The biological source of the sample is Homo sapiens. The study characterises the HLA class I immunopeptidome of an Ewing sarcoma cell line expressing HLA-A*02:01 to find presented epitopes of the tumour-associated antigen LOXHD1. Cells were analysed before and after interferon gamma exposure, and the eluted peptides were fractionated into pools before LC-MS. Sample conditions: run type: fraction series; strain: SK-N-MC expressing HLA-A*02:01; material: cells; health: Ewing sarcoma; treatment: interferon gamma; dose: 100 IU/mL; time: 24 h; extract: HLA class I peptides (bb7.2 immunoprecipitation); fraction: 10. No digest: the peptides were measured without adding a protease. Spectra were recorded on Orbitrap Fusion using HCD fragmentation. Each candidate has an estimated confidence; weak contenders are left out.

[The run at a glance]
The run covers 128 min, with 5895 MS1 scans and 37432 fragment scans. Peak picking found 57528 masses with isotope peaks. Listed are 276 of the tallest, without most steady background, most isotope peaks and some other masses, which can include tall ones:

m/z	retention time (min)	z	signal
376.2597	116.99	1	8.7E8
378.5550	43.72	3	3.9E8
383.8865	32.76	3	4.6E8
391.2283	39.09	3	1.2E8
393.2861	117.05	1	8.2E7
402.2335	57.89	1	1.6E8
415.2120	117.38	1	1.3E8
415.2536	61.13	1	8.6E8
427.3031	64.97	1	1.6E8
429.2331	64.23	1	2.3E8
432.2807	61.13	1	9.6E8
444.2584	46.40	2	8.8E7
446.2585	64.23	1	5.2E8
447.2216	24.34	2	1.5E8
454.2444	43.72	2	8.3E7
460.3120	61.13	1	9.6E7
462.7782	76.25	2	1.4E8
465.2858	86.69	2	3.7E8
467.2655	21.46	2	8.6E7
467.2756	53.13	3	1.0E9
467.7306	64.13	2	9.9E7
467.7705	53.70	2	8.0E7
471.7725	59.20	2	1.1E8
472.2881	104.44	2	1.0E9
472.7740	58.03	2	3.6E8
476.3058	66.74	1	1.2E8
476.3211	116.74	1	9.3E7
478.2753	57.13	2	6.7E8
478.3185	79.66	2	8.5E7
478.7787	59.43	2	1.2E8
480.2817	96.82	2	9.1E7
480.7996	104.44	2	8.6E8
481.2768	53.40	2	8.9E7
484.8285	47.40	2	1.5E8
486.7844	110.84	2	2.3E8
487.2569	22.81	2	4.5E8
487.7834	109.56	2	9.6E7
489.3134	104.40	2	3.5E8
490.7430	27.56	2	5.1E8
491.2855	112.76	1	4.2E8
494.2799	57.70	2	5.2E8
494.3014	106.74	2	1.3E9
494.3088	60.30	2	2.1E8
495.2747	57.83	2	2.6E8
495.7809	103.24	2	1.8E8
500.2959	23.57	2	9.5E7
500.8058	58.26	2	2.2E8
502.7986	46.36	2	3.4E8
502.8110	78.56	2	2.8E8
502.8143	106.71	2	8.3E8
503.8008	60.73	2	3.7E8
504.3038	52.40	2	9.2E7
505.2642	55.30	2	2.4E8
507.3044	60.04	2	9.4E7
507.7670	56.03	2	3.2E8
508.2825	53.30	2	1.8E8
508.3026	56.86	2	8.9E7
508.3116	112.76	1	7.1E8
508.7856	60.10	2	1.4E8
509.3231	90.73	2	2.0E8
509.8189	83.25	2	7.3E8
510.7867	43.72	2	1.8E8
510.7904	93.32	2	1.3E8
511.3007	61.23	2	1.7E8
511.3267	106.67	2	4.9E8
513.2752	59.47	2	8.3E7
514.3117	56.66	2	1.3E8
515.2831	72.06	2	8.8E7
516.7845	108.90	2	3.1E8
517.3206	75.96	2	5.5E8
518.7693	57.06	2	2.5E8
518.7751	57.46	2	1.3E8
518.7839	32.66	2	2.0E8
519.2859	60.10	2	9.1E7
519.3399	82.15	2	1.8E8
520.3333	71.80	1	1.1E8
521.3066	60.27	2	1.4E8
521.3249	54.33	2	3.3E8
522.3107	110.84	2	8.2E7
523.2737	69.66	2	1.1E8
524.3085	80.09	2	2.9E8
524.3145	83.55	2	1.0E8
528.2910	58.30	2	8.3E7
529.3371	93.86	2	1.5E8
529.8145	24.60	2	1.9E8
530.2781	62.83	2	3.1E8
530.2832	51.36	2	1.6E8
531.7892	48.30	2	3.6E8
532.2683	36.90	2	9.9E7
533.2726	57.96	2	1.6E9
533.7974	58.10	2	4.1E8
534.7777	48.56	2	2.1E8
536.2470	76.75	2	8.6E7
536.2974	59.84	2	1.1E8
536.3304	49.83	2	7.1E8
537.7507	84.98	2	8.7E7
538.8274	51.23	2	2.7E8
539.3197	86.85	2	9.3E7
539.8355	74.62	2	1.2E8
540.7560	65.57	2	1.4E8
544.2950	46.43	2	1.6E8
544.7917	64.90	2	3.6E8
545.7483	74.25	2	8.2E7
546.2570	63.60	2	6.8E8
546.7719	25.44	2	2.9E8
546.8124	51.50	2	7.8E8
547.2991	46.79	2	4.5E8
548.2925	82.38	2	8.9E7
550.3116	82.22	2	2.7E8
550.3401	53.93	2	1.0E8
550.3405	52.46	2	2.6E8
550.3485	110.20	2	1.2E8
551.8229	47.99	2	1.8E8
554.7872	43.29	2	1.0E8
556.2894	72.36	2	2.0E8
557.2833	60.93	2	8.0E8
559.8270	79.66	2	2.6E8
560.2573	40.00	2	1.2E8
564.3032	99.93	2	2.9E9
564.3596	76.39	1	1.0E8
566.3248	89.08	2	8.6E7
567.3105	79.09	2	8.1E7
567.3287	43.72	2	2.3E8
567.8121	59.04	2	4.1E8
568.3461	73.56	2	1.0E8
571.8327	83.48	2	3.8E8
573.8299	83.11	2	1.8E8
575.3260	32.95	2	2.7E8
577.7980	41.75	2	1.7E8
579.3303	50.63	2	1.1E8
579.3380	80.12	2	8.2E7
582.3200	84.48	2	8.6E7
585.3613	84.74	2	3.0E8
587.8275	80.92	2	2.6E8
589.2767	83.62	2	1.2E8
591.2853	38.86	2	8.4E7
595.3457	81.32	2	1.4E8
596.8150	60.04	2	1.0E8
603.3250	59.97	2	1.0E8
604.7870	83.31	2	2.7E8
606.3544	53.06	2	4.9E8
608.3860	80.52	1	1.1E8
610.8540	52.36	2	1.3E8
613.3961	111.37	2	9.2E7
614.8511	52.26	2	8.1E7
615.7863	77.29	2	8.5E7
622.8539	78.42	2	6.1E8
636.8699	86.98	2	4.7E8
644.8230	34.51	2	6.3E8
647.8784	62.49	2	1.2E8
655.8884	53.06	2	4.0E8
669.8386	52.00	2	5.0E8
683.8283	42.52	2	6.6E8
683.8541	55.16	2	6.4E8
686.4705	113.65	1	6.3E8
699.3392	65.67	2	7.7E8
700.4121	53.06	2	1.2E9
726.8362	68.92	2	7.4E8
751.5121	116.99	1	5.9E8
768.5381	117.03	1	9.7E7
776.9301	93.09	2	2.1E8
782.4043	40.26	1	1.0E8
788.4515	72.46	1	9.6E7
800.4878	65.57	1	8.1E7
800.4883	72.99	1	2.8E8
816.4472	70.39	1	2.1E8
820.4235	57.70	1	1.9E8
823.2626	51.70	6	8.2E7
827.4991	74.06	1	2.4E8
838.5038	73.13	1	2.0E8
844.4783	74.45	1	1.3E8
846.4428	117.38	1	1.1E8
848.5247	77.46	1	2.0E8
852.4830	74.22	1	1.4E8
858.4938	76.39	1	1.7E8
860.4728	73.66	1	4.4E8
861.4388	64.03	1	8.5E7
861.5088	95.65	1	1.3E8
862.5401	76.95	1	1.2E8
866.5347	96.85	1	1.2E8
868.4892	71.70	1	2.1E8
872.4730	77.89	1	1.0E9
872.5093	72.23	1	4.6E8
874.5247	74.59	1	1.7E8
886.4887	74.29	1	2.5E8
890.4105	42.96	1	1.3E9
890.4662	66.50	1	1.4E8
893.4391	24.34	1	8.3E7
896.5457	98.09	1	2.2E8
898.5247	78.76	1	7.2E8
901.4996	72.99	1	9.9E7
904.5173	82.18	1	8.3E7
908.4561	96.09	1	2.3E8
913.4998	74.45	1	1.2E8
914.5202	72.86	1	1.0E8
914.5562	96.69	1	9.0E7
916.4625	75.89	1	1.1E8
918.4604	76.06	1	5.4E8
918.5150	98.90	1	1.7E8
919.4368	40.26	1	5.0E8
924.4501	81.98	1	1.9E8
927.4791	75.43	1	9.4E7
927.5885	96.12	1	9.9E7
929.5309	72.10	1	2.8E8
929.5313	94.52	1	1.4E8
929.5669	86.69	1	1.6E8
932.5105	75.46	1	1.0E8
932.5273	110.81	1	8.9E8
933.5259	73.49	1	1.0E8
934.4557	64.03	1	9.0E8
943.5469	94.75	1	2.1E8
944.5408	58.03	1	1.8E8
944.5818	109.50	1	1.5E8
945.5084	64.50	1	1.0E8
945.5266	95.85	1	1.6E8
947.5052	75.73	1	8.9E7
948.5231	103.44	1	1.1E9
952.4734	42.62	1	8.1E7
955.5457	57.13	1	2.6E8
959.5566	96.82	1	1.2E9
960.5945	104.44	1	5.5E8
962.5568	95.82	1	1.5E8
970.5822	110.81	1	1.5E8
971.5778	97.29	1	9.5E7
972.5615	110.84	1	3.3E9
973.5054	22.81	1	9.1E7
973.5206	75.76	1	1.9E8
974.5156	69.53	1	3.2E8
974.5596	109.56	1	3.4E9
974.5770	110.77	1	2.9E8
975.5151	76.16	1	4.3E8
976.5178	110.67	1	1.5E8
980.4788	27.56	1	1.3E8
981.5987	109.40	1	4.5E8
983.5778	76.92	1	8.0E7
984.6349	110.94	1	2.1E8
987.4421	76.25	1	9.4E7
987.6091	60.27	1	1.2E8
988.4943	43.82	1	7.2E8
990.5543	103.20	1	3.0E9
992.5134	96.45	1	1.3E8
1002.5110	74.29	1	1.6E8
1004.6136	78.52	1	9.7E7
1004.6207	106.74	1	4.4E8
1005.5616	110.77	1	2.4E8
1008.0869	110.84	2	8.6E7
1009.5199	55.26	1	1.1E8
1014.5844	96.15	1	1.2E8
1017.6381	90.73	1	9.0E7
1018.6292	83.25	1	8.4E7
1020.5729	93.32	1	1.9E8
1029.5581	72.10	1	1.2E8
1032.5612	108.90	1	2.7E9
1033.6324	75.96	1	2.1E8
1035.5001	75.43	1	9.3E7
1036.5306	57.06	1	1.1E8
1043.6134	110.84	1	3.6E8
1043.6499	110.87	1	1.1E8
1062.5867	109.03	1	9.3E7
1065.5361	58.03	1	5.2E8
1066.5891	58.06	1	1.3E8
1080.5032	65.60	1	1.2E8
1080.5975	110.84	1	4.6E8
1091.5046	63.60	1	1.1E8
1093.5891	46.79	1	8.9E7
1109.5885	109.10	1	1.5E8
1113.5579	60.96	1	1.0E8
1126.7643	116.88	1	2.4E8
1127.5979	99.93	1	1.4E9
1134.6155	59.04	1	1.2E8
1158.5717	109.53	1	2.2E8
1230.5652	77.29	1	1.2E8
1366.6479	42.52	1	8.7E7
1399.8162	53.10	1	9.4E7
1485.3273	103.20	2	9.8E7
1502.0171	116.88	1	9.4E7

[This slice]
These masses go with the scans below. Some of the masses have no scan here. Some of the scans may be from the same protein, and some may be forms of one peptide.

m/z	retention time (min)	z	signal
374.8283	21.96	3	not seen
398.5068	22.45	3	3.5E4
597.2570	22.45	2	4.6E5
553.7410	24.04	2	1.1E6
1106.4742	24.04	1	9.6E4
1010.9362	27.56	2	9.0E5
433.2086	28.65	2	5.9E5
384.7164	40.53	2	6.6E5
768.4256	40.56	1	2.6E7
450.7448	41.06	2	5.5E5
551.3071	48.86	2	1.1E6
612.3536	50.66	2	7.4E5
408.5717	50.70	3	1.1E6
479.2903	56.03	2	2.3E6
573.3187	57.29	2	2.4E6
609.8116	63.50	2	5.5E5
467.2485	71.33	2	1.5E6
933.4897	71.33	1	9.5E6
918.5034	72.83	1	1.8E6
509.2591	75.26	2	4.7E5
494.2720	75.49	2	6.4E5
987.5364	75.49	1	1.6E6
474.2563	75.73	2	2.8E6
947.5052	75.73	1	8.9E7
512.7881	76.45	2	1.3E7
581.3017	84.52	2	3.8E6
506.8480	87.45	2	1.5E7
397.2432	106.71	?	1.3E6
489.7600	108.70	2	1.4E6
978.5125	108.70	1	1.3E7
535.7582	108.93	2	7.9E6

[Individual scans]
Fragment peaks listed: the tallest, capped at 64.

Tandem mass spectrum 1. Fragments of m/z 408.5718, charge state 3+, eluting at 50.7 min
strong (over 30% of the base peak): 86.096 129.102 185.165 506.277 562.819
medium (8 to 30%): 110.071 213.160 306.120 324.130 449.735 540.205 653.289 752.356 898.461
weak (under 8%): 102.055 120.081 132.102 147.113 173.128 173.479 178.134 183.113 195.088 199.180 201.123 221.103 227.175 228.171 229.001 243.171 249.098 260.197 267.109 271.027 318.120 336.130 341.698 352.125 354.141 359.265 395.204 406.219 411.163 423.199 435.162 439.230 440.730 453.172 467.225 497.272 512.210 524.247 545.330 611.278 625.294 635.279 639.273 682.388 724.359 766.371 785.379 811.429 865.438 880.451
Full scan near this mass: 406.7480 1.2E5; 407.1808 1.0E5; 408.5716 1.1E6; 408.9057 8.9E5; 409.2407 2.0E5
Ion assignments:
ion	m/z
y1 +L	132.102
y2 +K	260.197
y3 +V	359.265
y5 +GE	545.330
y6 +H	682.388
y6²⁺	341.698
y7 +E	811.429
y7²⁺	406.219
y8 +S	898.461
y8²⁺	449.735
y9²⁺ +L	506.277
y10²⁺ +L	562.819
b2 +VL	213.160
b8	865.438
y2-NH3	243.171
y8-H2O	880.451
y8-H2O²⁺	440.730
y9-H2O²⁺	497.272
a2	185.165
internal-LS-CO	173.128
internal-LS-H2O	183.113
internal-HG	195.088
internal-LL-CO	199.180
internal-LS	201.123
internal-LL	227.175
internal-VK	228.171
internal-EH-H2O	249.098
internal-EH	267.109
internal-EHG-H2O	306.120
internal-EHG	324.130
internal-SEH-H2O	336.130
internal-SEH	354.141
internal-SEHG	411.163
internal-HGEV	423.199
internal-EHGE	453.172
internal-LSEH	467.225
imm. L/I	86.096
imm. E	102.055
imm. H	110.071
First choice: VLLSEHGEVKL
Reliability: 0.99
Source protein: Serine/threonine-protein kinase 24 (STK24, Q9Y6E0)

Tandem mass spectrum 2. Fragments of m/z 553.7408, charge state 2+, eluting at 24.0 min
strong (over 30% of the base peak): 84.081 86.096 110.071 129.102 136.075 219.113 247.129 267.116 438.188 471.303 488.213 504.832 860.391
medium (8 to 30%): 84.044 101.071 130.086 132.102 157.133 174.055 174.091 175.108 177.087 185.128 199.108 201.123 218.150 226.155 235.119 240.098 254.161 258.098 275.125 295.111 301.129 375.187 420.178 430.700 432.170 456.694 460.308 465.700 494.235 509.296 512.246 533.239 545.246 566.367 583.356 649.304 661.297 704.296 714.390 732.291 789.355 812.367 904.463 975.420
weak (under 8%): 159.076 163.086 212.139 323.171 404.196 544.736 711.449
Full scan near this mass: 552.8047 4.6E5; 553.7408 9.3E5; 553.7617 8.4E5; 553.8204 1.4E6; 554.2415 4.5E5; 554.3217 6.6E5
Ion assignments:
ion	m/z
y2 +SA	177.087
y4 +PT	375.187
y5 +H	512.246
y6 +H	649.304
y7 +Y	812.367
b2 +YM	295.111
b5 +YHH	732.291
b7²⁺ +PT	465.700
y2-H2O	159.076
y5-H2O	494.235
b7-H2O²⁺	456.694
a2	267.116
a5	704.296
parent-H2O²⁺	544.736
internal-MYH	432.170
internal-YHH	438.188
imm. H	110.071
imm. Y	136.075
First choice: YMYHHPTSA
Reliability: 0.98
Source protein: Plexin domain-containing protein 2 (PLXDC2, Q6UX71)
Apparently also in the isolation window: KM(ox)QEQQADL, charge 2, m/z 553.76; its peaks: y1 132.102, y2 247.129, b3 404.196, b4 533.239, b5 661.297, b6 789.355, b7 860.391, b8 975.420

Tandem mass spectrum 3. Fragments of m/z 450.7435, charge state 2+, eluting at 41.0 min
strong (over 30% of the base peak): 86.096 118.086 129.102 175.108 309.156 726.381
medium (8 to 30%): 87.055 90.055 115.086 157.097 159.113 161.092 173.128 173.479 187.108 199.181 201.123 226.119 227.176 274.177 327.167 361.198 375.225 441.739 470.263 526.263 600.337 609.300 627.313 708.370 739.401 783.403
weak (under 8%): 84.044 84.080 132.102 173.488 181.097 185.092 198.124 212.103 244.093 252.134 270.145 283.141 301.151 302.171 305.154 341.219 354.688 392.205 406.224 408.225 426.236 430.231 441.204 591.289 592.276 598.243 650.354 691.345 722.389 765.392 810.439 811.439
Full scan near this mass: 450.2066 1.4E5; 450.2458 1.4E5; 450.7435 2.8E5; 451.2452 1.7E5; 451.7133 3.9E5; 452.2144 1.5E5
Ion assignments:
ion	m/z
y1 +V	118.086
y2 +G	175.108
y3 +V	274.177
y4 +T	375.225
y6 +PQ	600.337
b2 +VS	187.108
b3 +N	301.151
b5 +PQ	526.263
b6 +T	627.313
b7 +V	726.381
b8 +G	783.403
y2-H2O	157.097
b3-H2O	283.141
b6-H2O	609.300
b7-H2O	708.370
b8-H2O	765.392
a2	159.113
parent-H2O²⁺	441.739
internal-TV-CO	173.128
internal-PQ-CO	198.124
internal-TV	201.123
internal-NP	212.103
internal-PQ	226.119
internal-PQT-H2O	309.156
internal-PQT	327.167
internal-PQTV	426.236
imm. Q-NH3	84.044
imm. N	87.055
First choice: VSNPQTVGV
Reliability: 0.99
Source protein: Sorting nexin-3 (SNX3, O60493)

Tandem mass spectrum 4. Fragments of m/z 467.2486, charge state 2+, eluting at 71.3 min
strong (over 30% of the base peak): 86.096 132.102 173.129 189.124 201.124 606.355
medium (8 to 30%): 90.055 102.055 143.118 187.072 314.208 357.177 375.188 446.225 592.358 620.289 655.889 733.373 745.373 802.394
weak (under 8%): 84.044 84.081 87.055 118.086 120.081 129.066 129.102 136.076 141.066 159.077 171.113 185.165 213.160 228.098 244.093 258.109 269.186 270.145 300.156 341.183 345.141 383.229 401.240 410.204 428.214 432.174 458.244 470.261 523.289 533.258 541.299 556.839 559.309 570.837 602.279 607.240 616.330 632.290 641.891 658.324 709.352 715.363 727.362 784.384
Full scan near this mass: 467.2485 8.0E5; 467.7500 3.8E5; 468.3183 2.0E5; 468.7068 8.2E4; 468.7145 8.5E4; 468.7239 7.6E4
Ion assignments:
ion	m/z
y1 +L	132.102
y2 +G	189.124
y4 +GE	375.188
y5 +A	446.225
y6 +S	533.258
y7 +S	620.289
y8 +I	733.373
b2 +SL	201.124
b3 +I	314.208
b4 +S	401.240
b6 +SA	559.309
b7 +G	616.330
b8 +E	745.373
b9 +G	802.394
y2-H2O	171.113
y3-H2O	300.156
y4-H2O	357.177
y5-H2O	428.214
y7-H2O	602.279
y8-H2O	715.363
b4-H2O	383.229
b5-H2O	470.261
b6-H2O	541.299
b8-H2O	727.362
b9-H2O	784.384
a2	173.129
parent-H2O²⁺	458.244
internal-AG	129.066
internal-SA-H2O	141.066
internal-SA	159.077
internal-GE	187.072
internal-GEG	244.093
internal-AGE	258.109
internal-SAGE	345.141
imm. E-H2O	84.044
imm. L/I	86.096
imm. E	102.055
First choice: SLISSAGEGL
Reliability: 0.99
Source protein: Histone-lysine N-methyltransferase SETD7 (SETD7, Q8WTS6)

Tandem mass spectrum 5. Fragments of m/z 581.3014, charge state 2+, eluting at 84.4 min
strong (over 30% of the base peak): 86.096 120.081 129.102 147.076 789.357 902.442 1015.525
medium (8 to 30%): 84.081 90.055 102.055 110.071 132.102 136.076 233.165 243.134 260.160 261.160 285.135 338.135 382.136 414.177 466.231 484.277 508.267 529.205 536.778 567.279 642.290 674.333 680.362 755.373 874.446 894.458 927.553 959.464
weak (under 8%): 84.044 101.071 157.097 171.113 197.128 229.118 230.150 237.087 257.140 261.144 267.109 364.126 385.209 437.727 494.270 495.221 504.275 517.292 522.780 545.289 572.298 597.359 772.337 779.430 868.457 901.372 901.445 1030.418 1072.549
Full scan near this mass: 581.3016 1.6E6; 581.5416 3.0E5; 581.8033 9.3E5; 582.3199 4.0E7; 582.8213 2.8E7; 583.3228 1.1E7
Ion assignments:
ion	m/z
y1 +A	90.055
y2 +G	147.076
y3 +L	260.160
y8	901.445
b2 +FI	261.160
b4 +FH	545.289
b5 +E	674.333
b6 +D	789.357
b7 +L	902.442
b8 +L	1015.525
b8²⁺	508.267
b9 +G	1072.549
b9²⁺	536.778
a2	233.165
a4	517.292
a7	874.446
parent-H2O²⁺	572.298
internal-LG	171.113
internal-DL	229.118
internal-FH-CO	257.140
internal-HE	267.109
internal-FH	285.135
internal-HED-H2O	364.126
internal-HED	382.136
internal-FHE	414.177
internal-HEDL	495.221
internal-FHED	529.205
imm. E-H2O	84.044
imm. L/I	86.096
imm. E	102.055
imm. H	110.071
imm. F	120.081
First choice: FIFHEDLLGA
Reliability: 0.99
Source protein: Uncharacterized protein KIAA0232 (KIAA0232, Q92628)

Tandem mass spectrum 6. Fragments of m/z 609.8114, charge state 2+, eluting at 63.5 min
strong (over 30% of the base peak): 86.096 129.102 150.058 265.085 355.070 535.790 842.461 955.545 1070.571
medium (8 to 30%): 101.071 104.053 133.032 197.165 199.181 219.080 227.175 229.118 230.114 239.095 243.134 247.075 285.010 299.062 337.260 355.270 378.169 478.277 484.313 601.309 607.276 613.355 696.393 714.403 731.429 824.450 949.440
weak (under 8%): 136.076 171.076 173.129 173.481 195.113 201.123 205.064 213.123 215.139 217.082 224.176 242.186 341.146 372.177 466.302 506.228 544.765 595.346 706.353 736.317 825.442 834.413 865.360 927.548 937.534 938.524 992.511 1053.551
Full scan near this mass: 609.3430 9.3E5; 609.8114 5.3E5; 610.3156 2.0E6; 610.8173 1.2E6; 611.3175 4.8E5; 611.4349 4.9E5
Ion assignments:
ion	m/z
y6	706.353
y7 +Q	834.413
y8 +D	949.440
a2	129.102
a3	242.186
parent-NH3²⁺	601.309
imm. L/I	86.096
imm. Q	101.071
imm. M	104.053
First choice: GVIDQDMATRL
Reliability: 0.90
Source protein: Desmoplakin (DSP, P15924)
Apparently also in the isolation window: KLLEETQLDM, charge 2, m/z 610.32; its peaks: y1 150.058, y2 265.085, b3 355.270, y3 378.169, b4 484.313, y4 506.228, y5 607.276, b5 613.355, b6 714.403, y6 736.317, b7 842.461, y7 865.360, b8 955.545, b9 1070.571

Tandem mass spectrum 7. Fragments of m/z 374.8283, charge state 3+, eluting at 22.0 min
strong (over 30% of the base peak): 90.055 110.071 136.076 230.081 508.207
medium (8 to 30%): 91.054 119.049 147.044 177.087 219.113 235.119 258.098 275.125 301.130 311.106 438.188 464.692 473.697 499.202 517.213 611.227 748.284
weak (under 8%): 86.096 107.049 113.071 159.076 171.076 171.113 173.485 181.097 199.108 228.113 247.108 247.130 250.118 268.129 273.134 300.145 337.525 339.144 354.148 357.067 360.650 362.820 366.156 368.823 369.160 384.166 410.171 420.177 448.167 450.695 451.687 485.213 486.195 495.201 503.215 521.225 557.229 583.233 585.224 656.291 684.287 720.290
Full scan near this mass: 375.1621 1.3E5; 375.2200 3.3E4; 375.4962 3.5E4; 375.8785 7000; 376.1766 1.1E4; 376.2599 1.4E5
Relative to scan 2, the neutral mass is about 16.00 Da heavier. Shared peaks include that scan's y2. Shifted by that mass, divided by the ion's charge: that scan's b2 to 311.106, b5 to 748.284, b7²⁺ to 473.697.
Ion assignments:
ion	m/z
y1 +A	90.055
y2 +S	177.087
b2 +YM(ox)	311.106
b4 +YH	611.227
b5 +H	748.284
b7²⁺ +PT	473.697
b8²⁺ +S	517.213
y2-H2O	159.076
b2-CH4SO	247.108
b3-CH4SO	410.171
b5-CH4SO	684.287
b7-H2O²⁺	464.692
b8-H2O²⁺	508.207
a4	583.233
a5	720.290
parent-H2O³⁺	368.823
internal-PT-CO	171.113
internal-PT-H2O	181.097
internal-PT	199.108
internal-HP	235.119
internal-HH-CO	247.130
internal-YH-CO	273.134
internal-HH	275.125
internal-YH	301.130
internal-YHH	438.188
internal-M(ox)YH	448.167
internal-M(ox)YHH	585.224
imm. H	110.071
imm. Y	136.076
parent-H2O³⁺+i	369.160
First choice: YM(ox)YHHPTSA
Reliability: 0.98
Source protein: Plexin domain-containing protein 2 (PLXDC2, Q6UX71)

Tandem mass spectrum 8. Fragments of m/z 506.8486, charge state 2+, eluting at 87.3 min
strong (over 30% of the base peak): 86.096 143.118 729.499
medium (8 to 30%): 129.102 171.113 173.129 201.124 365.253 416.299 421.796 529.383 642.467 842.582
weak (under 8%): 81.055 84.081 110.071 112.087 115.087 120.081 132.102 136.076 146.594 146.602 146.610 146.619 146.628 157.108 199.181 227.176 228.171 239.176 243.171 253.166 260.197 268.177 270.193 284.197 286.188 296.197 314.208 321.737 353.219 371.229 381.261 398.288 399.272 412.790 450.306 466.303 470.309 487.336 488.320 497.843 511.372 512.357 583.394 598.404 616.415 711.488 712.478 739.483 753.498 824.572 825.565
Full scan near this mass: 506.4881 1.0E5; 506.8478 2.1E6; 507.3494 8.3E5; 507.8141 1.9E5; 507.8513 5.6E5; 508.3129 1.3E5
Ion assignments:
ion	m/z
y1 +L	132.102
y2 +K	260.197
y3 +R	416.299
y4 +L	529.383
y5 +I	642.467
y5²⁺	321.737
y6 +S	729.499
y6²⁺	365.253
y7 +L	842.582
y7²⁺	421.796
b2 +GL	171.113
b3 +L	284.197
b4 +S	371.229
b7 +ILR	753.498
y2-NH3	243.171
y3-H2O	398.288
y3-NH3	399.272
y4-H2O	511.372
y4-NH3	512.357
y6-H2O	711.488
y6-NH3	712.478
y7-H2O	824.572
y7-NH3	825.565
y7-H2O²⁺	412.790
b4-H2O	353.219
b5-H2O	466.303
a2	143.118
parent-H2O²⁺	497.843
internal-LS-CO	173.129
internal-LL-CO	199.181
internal-LS	201.124
internal-LL	227.176
internal-LR	270.193
internal-LLS-H2O	296.197
internal-LLS	314.208
internal-SILR	470.309
imm. K-NH3	84.081
imm. L/I	86.096
imm. R-NH3	112.087
First choice: GLLSILRKL
Reliability: 0.99
Source protein: ADP-ribosylation factor-like protein 3 (ARL3, P36405)

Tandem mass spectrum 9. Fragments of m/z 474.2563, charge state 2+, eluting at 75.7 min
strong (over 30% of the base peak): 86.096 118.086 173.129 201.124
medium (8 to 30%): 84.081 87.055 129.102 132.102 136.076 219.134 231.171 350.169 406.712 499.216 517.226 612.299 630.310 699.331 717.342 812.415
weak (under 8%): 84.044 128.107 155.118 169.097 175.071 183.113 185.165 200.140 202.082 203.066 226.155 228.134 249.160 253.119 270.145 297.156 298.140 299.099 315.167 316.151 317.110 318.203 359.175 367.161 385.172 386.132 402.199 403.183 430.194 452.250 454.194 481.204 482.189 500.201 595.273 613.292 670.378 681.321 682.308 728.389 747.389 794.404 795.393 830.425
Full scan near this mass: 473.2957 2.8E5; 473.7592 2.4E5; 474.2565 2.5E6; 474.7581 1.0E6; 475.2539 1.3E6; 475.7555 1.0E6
Ion assignments:
ion	m/z
y1 +V	118.086
y2 +L	231.171
y3 +S	318.203
y7	747.389
b2 +SI	201.124
b3 +D	316.151
b4 +S	403.183
b5 +N	517.226
b6 +I	630.310
b7 +S	717.342
b8 +L	830.425
b2-H2O	183.113
b3-H2O	298.140
b4-H2O	385.172
b5-H2O	499.216
b5-NH3	500.201
b6-H2O	612.299
b7-H2O	699.331
b8-H2O	812.415
a2	173.129
internal-DS-CO	175.071
internal-NI-CO	200.140
internal-SN	202.082
internal-DS	203.066
internal-NI	228.134
internal-SNI-H2O	297.156
internal-DSN-H2O	299.099
internal-SNI	315.167
internal-DSN	317.110
internal-SNIS	402.199
internal-IDSN	430.194
imm. L/I	86.096
imm. N	87.055
First choice: SIDSNISLV
Reliability: 0.99
Source protein: BOS complex subunit TMEM147 (TMEM147, Q9BVK8)

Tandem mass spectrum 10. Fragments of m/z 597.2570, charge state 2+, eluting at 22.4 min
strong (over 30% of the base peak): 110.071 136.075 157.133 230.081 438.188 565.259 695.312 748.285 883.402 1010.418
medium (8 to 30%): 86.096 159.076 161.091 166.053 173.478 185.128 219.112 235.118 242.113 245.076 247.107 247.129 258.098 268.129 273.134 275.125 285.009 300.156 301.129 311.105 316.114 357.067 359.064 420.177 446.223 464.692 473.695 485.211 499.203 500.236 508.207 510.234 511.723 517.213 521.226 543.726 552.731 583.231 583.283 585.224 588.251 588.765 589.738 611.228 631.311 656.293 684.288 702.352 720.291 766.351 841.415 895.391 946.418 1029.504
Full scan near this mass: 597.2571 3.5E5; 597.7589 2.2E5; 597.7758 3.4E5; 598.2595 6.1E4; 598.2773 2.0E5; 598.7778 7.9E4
Against scan 7, the neutral mass is about 71.04 Da heavier. Recurring here: that scan's b2, b4, b5, b7²⁺ and b8²⁺. Moved by the same mass: scan 7's y1 to 161.091 (y2 here).
Ion assignments:
ion	m/z
y2 +AA	161.091
y5 +PTS	446.223
y6 +H	583.283
y8 +YH	883.402
b2 +YM(ox)	311.105
b4 +YH	611.228
b5 +H	748.285
b7²⁺ +PT	473.695
b8²⁺ +S	517.213
b9²⁺ +A	552.731
b2-CH4SO	247.107
b5-CH4SO	684.288
b7-H2O²⁺	464.692
b8-H2O²⁺	508.207
b9-H2O²⁺	543.726
a4	583.231
a5	720.291
parent-CH4SO²⁺	565.259
parent-H2O²⁺	588.251
internal-YHH	438.188
internal-M(ox)YHH	585.224
imm. H	110.071
imm. Y	136.075
First choice: YM(ox)YHHPTSAA
Reliability: 0.99
Source protein: Plexin domain-containing protein 2 (PLXDC2, Q6UX71)
Apparently also in the isolation window: ALDEAGQRSTM(ox), charge 2, m/z 597.78; its peaks: y1 166.053, b2 185.128, b3 300.156, b5 500.236, y4 510.234, y6 695.312, y7 766.351, b8 841.415, y8 895.391, y9 1010.418

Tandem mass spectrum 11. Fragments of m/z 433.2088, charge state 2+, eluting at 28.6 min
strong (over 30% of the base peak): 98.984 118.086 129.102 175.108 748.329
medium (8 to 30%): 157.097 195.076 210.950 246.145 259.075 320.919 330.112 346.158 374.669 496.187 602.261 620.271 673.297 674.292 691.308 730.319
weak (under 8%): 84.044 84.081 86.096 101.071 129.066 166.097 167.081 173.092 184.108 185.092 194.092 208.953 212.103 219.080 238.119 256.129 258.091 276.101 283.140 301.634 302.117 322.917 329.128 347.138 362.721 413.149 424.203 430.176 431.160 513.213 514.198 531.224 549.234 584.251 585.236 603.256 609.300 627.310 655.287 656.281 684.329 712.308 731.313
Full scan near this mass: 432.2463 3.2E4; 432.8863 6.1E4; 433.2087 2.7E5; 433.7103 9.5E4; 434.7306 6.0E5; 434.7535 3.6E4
Ion assignments:
ion	m/z
y1 +V	118.086
y2 +G	175.108
y3 +A	246.145
b2 +QM(ox)	276.101
b3 +A	347.138
b5 +TT	549.234
b6 +A	620.271
b7 +A	691.308
b8 +G	748.329
y2-H2O	157.097
b2-CH4SO	212.103
b2-H2O	258.091
b2-NH3	259.075
b3-CH4SO	283.140
b3-H2O	329.128
b3-NH3	330.112
b4-H2O	430.176
b4-NH3	431.160
b5-H2O	531.224
b6-H2O	602.261
b7-CH4SO	627.310
b7-H2O	673.297
b8-CH4SO	684.329
b8-H2O	730.319
a1	101.071
parent-H2O²⁺	424.203
internal-AG	129.066
internal-AT	173.092
internal-M(ox)A	219.080
imm. Q-NH3	84.044
First choice: QM(ox)ATTAAGV
Reliability: 0.99
Source protein: Coiled-coil-helix-coiled-coil-helix domain-containing protein 2 (CHCHD2, Q9Y6H1) (or a close relative)

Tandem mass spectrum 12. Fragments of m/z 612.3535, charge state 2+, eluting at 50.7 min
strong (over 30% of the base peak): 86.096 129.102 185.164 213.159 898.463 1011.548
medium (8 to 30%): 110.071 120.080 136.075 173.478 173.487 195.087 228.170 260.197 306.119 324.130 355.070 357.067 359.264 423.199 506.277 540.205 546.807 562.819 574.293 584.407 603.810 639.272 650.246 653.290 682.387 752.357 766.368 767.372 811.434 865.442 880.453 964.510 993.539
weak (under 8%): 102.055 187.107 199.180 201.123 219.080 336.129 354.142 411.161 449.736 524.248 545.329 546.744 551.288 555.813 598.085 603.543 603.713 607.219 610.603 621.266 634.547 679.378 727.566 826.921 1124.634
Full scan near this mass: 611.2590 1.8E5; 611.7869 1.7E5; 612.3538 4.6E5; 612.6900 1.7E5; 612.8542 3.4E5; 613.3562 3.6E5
The same neutral mass as scan 1, at another charge and at about the same time. Recurring here: scan 1's y3, y5, y6, y7, y8, y8²⁺, y9²⁺ and y10²⁺.
Ion assignments:
ion	m/z
y2 +KL	260.197
y3 +V	359.264
y5 +GE	545.329
y6 +H	682.387
y7 +E	811.434
y8 +S	898.463
y8²⁺	449.736
y9 +L	1011.548
y9²⁺	506.277
y10 +L	1124.634
y10²⁺	562.819
b2 +VL	213.159
b6	679.378
b8 +GE	865.442
b9 +V	964.510
b10²⁺ +K	546.807
y8-H2O	880.453
y9-H2O	993.539
a2	185.164
internal-HG	195.087
internal-LS	201.123
internal-VK	228.170
internal-EHG-H2O	306.119
internal-EHG	324.130
internal-SEH-H2O	336.129
internal-SEH	354.142
internal-SEHG	411.161
internal-HGEV	423.199
imm. L/I	86.096
imm. E	102.055
imm. H	110.071
First choice: VLLSEHGEVKL
Reliability: 0.99
Source protein: Serine/threonine-protein kinase 24 (STK24, Q9Y6E0)

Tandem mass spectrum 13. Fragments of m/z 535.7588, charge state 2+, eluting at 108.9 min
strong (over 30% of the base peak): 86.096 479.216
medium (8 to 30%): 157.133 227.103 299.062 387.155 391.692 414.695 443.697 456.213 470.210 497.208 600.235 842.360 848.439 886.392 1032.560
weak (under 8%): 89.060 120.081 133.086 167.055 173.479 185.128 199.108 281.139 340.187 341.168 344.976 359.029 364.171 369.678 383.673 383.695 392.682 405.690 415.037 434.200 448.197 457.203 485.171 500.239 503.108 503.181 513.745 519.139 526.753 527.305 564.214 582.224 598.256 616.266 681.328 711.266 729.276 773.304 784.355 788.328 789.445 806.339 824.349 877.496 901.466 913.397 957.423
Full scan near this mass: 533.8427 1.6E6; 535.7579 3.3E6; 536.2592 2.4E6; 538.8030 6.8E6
Ion assignments: no ion series assigned
First choice: unknown

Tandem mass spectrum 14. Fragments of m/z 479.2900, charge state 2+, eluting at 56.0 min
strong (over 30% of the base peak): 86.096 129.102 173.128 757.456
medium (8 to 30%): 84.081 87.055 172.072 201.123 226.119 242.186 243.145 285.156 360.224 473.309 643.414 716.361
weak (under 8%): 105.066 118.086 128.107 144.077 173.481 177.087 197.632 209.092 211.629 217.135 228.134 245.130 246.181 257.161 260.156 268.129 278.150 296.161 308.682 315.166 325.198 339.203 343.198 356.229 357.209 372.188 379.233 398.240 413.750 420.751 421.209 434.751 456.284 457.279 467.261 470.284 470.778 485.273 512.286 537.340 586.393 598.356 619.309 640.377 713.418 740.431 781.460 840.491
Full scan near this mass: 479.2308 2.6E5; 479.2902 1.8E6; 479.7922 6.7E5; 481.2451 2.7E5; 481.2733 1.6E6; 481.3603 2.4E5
Ion assignments:
ion	m/z
y1 +V	118.086
y2 +K	246.181
y3 +N	360.224
y4 +I	473.309
y5 +L	586.393
y6 +G	643.414
y7 +N	757.456
y7²⁺	379.233
b2 +SI	201.123
b3 +N	315.166
b4 +G	372.188
b5 +L	485.273
b6 +I	598.356
b8 +NK	840.491
b8²⁺	420.751
y3-NH3	343.198
y4-NH3	456.284
y7-NH3	740.431
b5-H2O	467.261
a2	173.128
a5	457.279
parent-H2O²⁺	470.284
parent-NH3²⁺	470.778
internal-NG-CO	144.077
internal-NG	172.072
internal-IN	228.134
internal-NK	243.145
internal-ING	285.156
internal-INK	356.229
internal-INGL	398.240
imm. K-NH3	84.081
imm. L/I	86.096
imm. N	87.055
First choice: SINGLINKV
Reliability: 0.99
Source protein: Pre-mRNA-splicing factor CWC22 homolog (CWC22, Q9HCG8)
Apparently also in the isolation window: KIPPTPFSA, charge 2, m/z 479.27; its peaks: y2 177.087, b2 242.186, y4 421.209, b5 537.340, y6 619.309, y7 716.361, b7 781.460

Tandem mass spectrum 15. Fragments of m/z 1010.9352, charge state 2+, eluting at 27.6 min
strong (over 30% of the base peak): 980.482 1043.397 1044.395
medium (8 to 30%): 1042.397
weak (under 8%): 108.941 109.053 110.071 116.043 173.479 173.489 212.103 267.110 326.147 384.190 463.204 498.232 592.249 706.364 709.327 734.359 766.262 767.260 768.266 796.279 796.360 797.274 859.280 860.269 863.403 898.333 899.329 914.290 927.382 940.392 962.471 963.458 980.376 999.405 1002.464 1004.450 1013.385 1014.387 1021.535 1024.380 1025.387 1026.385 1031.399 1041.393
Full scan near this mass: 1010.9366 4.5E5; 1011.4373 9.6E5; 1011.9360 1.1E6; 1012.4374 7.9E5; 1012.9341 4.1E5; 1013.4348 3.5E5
Ion assignments: no ion series assigned
First choice: no reliable match

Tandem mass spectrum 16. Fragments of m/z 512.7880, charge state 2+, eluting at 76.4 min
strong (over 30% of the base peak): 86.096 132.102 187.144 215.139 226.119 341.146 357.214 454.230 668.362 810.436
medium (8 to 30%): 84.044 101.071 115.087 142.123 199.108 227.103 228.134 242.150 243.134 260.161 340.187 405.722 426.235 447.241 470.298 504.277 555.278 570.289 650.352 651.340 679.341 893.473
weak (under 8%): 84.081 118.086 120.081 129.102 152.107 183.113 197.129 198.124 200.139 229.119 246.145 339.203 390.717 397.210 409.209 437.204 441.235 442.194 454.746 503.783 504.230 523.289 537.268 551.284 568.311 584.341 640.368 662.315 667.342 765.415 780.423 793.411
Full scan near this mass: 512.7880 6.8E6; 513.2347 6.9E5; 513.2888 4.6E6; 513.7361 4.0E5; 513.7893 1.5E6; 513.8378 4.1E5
Ion assignments:
ion	m/z
y1 +I	132.102
y2 +Q	260.161
y3 +P	357.214
y4 +L	470.298
y5 +N	584.341
y7 +PE	810.436
b2 +IT	215.139
b4 +PE	441.235
b5 +N	555.278
b6 +L	668.362
b7 +P	765.415
b8 +Q	893.473
y2-H2O	242.150
y2-NH3	243.134
y3-H2O	339.203
y3-NH3	340.187
y7-NH3	793.411
b2-H2O	197.129
b5-H2O	537.268
b6-H2O	650.352
b6-NH3	651.340
a2	187.144
a6	640.368
parent-H2O²⁺	503.783
parent-NH3²⁺	504.277
internal-PQ-CO	198.124
internal-TP	199.108
internal-NL-CO	200.139
internal-PQ	226.119
internal-PE	227.103
internal-NL	228.134
internal-PEN	341.146
internal-TPEN	442.194
internal-PENL	454.230
internal-PENLP	551.284
internal-PENLPQ	679.341
imm. E-H2O	84.044
imm. L/I	86.096
imm. Q	101.071
First choice: ITPENLPQI
Reliability: 0.99
Source protein: Matrin-3 (MATR3, P43243)

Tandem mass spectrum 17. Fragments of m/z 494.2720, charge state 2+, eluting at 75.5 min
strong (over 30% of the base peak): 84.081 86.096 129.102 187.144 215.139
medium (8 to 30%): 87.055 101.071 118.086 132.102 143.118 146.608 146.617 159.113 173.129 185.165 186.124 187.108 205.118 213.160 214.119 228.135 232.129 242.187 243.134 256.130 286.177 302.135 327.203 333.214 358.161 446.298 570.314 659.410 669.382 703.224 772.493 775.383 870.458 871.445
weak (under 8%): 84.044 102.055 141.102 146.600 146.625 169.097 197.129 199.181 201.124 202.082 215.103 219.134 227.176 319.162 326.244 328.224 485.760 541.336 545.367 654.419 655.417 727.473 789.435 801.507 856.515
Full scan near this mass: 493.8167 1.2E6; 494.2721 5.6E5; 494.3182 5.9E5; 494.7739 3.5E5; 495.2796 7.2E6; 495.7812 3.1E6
Ion assignments:
ion	m/z
y1 +V	118.086
y2 +N	232.129
y3 +S	319.162
y7	775.383
b2 +VL	213.160
b3 +L	326.244
b5 +ED	570.314
b6 +V	669.382
b8 +SN	870.458
y2-H2O	214.119
y2-NH3	215.103
y3-NH3	302.135
y8-NH3	871.445
a2	185.165
parent-NH3²⁺	485.760
internal-LED	358.161
imm. E-H2O	84.044
imm. L/I	86.096
imm. N	87.055
imm. E	102.055
First choice: VLLEDVSNV
Reliability: 0.85
Other candidates: VLEDIVNSV 0.10
The evidence is split between these peptides.
Source protein: Integrator complex subunit 10 (INTS10, Q9NVR2)
Apparently also in the isolation window: TLLNVIKSV, charge 2, m/z 493.82; its peaks: y2 205.118, b2 215.139, b3 328.224, y3 333.214, y4 446.298, b5 541.336, y5 545.367, b6 654.419, y6 659.410, y7 772.493

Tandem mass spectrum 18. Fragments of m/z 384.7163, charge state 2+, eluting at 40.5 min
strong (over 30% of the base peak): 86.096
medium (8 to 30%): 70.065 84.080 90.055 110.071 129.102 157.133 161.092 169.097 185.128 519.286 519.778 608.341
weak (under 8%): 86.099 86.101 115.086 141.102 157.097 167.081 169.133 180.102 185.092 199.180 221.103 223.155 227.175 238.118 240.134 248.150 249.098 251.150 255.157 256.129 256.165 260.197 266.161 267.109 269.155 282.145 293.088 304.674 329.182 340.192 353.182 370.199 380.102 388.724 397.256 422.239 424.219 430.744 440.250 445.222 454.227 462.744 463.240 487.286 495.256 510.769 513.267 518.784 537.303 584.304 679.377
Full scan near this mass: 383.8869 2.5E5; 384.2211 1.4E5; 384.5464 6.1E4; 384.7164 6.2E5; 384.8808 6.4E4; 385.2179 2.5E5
Ion assignments:
ion	m/z
y1 +A	90.055
y2 +A	161.092
y4 +PA	329.182
y6 +PS	513.267
y7 +A	584.304
b2 +AL	185.128
b3 +A	256.165
b5 +PS	440.250
b6 +P	537.303
b7 +A	608.341
b8 +A	679.377
y6-H2O	495.256
b5-H2O	422.239
a2	157.133
internal-AP-CO	141.102
internal-PS-CO	157.097
internal-PS-H2O	167.081
internal-AP	169.097
internal-PS	185.092
internal-APS-H2O	238.118
internal-PAA	240.134
internal-APS	256.129
internal-PSP	282.145
internal-APSP	353.182
internal-PSPAA	424.219
imm. P	70.065
imm. L/I	86.096
First choice: ALAPSPAAA
Reliability: 0.99
Source protein: Proline-rich nuclear receptor coactivator 1 (PNRC1, Q12796)

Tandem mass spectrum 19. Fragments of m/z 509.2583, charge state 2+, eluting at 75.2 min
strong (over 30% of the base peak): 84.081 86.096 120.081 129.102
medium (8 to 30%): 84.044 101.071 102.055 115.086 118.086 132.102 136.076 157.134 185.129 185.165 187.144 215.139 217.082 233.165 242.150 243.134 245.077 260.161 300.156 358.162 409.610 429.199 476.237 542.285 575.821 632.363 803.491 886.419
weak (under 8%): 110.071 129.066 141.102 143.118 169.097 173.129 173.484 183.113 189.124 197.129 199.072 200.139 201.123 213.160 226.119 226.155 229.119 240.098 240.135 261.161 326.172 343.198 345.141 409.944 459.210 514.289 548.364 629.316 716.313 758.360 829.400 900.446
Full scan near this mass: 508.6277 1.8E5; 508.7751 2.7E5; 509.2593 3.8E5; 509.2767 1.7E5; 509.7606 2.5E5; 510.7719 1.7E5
Ion assignments:
ion	m/z
y1 +L	132.102
y2 +Q	260.161
y4 +SE	476.237
b2 +AL	185.129
b3 +D	300.156
b4 +E	429.199
b5 +L	542.285
b6 +S	629.316
b7 +E	758.360
b8 +Q	886.419
y2-H2O	242.150
y2-NH3	243.134
y4-NH3	459.210
a2	157.134
a5	514.289
internal-SEQ	345.141
internal-LDE	358.162
imm. E-H2O	84.044
imm. L/I	86.096
imm. Q	101.071
imm. E	102.055
First choice: ALDELSEQL
Reliability: 0.99
Source protein: Apolipoprotein L domain-containing protein 1 (APOLD1, Q96LR9)

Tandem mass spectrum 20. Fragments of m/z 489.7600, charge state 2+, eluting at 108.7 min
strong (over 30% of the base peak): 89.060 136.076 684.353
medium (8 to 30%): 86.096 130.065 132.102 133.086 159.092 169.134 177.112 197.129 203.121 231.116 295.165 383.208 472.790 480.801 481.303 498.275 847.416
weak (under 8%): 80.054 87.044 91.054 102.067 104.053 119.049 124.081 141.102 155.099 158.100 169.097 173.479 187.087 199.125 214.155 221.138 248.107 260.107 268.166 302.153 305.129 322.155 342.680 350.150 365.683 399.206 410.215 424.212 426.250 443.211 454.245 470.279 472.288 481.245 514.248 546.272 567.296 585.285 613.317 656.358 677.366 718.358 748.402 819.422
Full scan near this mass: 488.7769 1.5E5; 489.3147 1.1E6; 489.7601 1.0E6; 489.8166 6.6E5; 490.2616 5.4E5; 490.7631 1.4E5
Ion assignments:
ion	m/z
y1 +L	132.102
y2 +Y	295.165
y3 +W	481.245
y5 +PV	677.366
y6 +A	748.402
b2 +MV	231.116
b3 +A	302.153
b4 +P	399.206
b5 +V	498.275
b6 +W	684.353
b7 +Y	847.416
a2	203.121
a5	470.279
a6	656.358
a7	819.422
internal-AP-CO	141.102
internal-AP	169.097
internal-PV-CO	169.134
internal-PV	197.129
internal-VAP	268.166
internal-WY-CO	322.155
internal-WY	350.150
internal-PVW	383.208
internal-APVW	454.245
internal-PVWY	546.272
imm. L/I	86.096
imm. M	104.053
imm. Y	136.076
imm. W	159.092
First choice: MVAPVWYL
Reliability: 0.99
Source protein: DDRGK domain-containing protein 1 (DDRGK1, Q96HY6)

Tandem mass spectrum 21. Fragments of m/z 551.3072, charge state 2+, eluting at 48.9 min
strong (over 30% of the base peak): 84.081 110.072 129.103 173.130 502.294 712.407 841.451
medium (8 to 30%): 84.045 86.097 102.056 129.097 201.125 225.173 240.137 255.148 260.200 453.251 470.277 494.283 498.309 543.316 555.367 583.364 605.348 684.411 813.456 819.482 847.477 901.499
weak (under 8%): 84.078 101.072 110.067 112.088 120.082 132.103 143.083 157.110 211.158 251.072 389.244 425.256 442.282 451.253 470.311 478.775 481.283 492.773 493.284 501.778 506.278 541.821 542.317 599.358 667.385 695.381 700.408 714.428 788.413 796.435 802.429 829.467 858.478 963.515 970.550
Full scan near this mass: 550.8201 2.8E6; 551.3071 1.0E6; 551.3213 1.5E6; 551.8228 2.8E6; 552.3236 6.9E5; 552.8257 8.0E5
Ion assignments:
ion	m/z
y2 +HV	255.148
y6	788.413
y7 +I	901.499
y7²⁺	451.253
b2 +TV	201.125
b5 +IER	599.358
b6 +T	700.408
b7 +F	847.477
b8²⁺ +H	492.773
b7-H2O	829.467
a2	173.130
a7	819.482
internal-VIER	498.309
imm. E-H2O	84.045
imm. L/I	86.097
imm. E	102.056
imm. H	110.072
imm. R-NH3	112.088
imm. F	120.082
First choice: TVIERTFHV
Reliability: 0.98
Source protein: RAC-beta serine/threonine-protein kinase (AKT2, P31751) (or a close relative)

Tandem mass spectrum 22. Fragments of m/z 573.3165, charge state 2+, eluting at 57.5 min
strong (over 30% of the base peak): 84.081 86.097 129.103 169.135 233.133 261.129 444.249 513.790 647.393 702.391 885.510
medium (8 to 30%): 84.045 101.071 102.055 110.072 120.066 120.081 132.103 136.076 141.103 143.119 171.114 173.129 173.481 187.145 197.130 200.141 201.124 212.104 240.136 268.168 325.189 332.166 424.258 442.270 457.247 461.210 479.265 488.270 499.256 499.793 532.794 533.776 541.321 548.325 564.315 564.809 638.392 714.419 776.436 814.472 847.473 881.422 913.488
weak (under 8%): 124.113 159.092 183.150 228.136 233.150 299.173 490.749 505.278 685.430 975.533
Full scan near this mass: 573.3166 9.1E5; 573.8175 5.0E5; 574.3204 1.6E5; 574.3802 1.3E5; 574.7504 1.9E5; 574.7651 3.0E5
Ion assignments:
ion	m/z
y1 +T	120.066
y2 +L	233.150
y4 +PN	444.249
y6 +KL	685.430
y7 +E	814.472
y8 +A	885.510
b2 +M(ox)L	261.129
b3 +A	332.166
b4 +E	461.210
b6 +KL	702.391
b8 +PN	913.488
b8²⁺	457.247
b9²⁺ +L	513.790
y1-H2O	102.055
b2-CH4SO	197.130
b3-CH4SO	268.168
b6-CH4SO	638.392
b9-NH3²⁺	505.278
a2	233.133
parent-CH4SO²⁺	541.321
parent-H2O²⁺	564.315
parent-NH3²⁺	564.809
internal-NL-CO	200.141
internal-PN	212.104
internal-NL	228.136
internal-LPN	325.189
internal-LAEK	442.270
imm. E-H2O	84.045
imm. K-NH3	84.081
imm. L/I	86.097
First choice: M(ox)LAEKLPNLT
Reliability: 0.99
Source protein: Acidic leucine-rich nuclear phosphoprotein 32 family member B (ANP32B, Q92688)
Apparently also in the isolation window: GIQAEPLYRV, charge 2, m/z 573.32; its peaks: b2 171.114, b3 299.173, b5 499.256, y5 647.393, y6 776.436, y7 847.473, y8 975.533

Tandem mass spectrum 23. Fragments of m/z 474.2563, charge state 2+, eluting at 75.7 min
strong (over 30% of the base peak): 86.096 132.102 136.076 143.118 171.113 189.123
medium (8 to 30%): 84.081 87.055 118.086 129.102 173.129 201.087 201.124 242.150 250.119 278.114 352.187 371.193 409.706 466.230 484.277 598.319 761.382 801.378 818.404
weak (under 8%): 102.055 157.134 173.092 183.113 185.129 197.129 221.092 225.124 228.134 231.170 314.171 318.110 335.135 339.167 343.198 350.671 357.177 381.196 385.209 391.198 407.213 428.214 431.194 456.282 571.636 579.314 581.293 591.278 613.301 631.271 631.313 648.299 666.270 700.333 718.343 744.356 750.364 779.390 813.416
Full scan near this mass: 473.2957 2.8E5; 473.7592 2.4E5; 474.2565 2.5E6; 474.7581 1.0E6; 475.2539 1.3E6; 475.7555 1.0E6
Ion assignments:
ion	m/z
y1 +V	118.086
y2 +L	231.170
b2 +SI	201.124
b2-H2O	183.113
a2	173.129
imm. L/I	86.096
imm. N	87.055
First choice: SIDSNISLV
Reliability: 0.35
Other candidates: ALGDSLTTAV 0.30
The evidence is split between these peptides.
Source protein: BOS complex subunit TMEM147 (TMEM147, Q9BVK8), if the peptide is right
Apparently also in the isolation window: AVAELNYGL, charge 2, m/z 475.25; its peaks: y1 132.102, b2 171.113, y2 189.123, b3 242.150, y3 352.187, b4 371.193, y4 466.230, b5 484.277, y5 579.314, b6 598.319, b7 761.382, y7 779.390, b8 818.404

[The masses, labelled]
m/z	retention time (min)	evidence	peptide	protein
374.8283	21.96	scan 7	YM(ox)YHHPTSA	PLXDC2
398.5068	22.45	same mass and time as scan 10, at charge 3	YM(ox)YHHPTSAA	PLXDC2
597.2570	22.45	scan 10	YM(ox)YHHPTSAA	PLXDC2
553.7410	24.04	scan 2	YMYHHPTSA	PLXDC2
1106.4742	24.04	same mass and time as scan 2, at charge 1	YMYHHPTSA	PLXDC2
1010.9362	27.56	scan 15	unassigned	-
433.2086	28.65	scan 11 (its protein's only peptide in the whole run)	QM(ox)ATTAAGV	CHCHD2 (or a close relative) (rests on one peptide)
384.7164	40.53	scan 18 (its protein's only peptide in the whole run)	ALAPSPAAA	PNRC1 (rests on one peptide)
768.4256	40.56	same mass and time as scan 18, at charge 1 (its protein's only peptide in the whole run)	ALAPSPAAA	PNRC1 (rests on one peptide)
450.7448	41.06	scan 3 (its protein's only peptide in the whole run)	VSNPQTVGV	SNX3 (rests on one peptide)
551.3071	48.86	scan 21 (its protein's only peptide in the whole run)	TVIERTFHV	AKT2 (or a close relative) (rests on one peptide)
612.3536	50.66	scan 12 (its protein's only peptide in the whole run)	VLLSEHGEVKL	STK24 (rests on one peptide)
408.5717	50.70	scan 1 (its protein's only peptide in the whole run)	VLLSEHGEVKL	STK24 (rests on one peptide)
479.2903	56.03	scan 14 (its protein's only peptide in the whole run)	SINGLINKV	CWC22 (rests on one peptide)
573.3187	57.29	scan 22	M(ox)LAEKLPNLT	ANP32B
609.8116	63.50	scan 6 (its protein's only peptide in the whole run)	GVIDQDMATRL	DSP (rests on one peptide)
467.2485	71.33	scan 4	SLISSAGEGL	SETD7
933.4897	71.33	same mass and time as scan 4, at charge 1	SLISSAGEGL	SETD7
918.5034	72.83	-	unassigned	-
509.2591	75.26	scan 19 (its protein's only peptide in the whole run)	ALDELSEQL	APOLD1 (rests on one peptide)
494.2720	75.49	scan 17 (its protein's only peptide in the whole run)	VLLEDVSNV	INTS10 (rests on one peptide)
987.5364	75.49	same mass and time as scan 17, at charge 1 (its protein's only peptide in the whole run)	VLLEDVSNV	INTS10 (rests on one peptide)
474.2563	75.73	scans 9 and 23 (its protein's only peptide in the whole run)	SIDSNISLV	TMEM147 (rests on one peptide)
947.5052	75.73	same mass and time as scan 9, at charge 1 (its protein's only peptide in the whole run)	SIDSNISLV	TMEM147 (rests on one peptide)
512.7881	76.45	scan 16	ITPENLPQI	MATR3
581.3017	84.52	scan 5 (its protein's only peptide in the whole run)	FIFHEDLLGA	KIAA0232 (rests on one peptide)
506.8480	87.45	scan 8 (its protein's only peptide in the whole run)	GLLSILRKL	ARL3 (rests on one peptide)
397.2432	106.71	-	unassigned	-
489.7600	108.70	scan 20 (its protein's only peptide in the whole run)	MVAPVWYL	DDRGK1 (rests on one peptide)
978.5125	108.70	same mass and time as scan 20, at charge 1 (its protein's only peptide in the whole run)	MVAPVWYL	DDRGK1 (rests on one peptide)
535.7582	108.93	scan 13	unassigned	-

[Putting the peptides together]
- Scans 2, 7 and 10: 2 peptides of Plexin domain-containing protein 2 (PLXDC2, Q6UX71). These scans cover residues 476-485 of its 529 residues.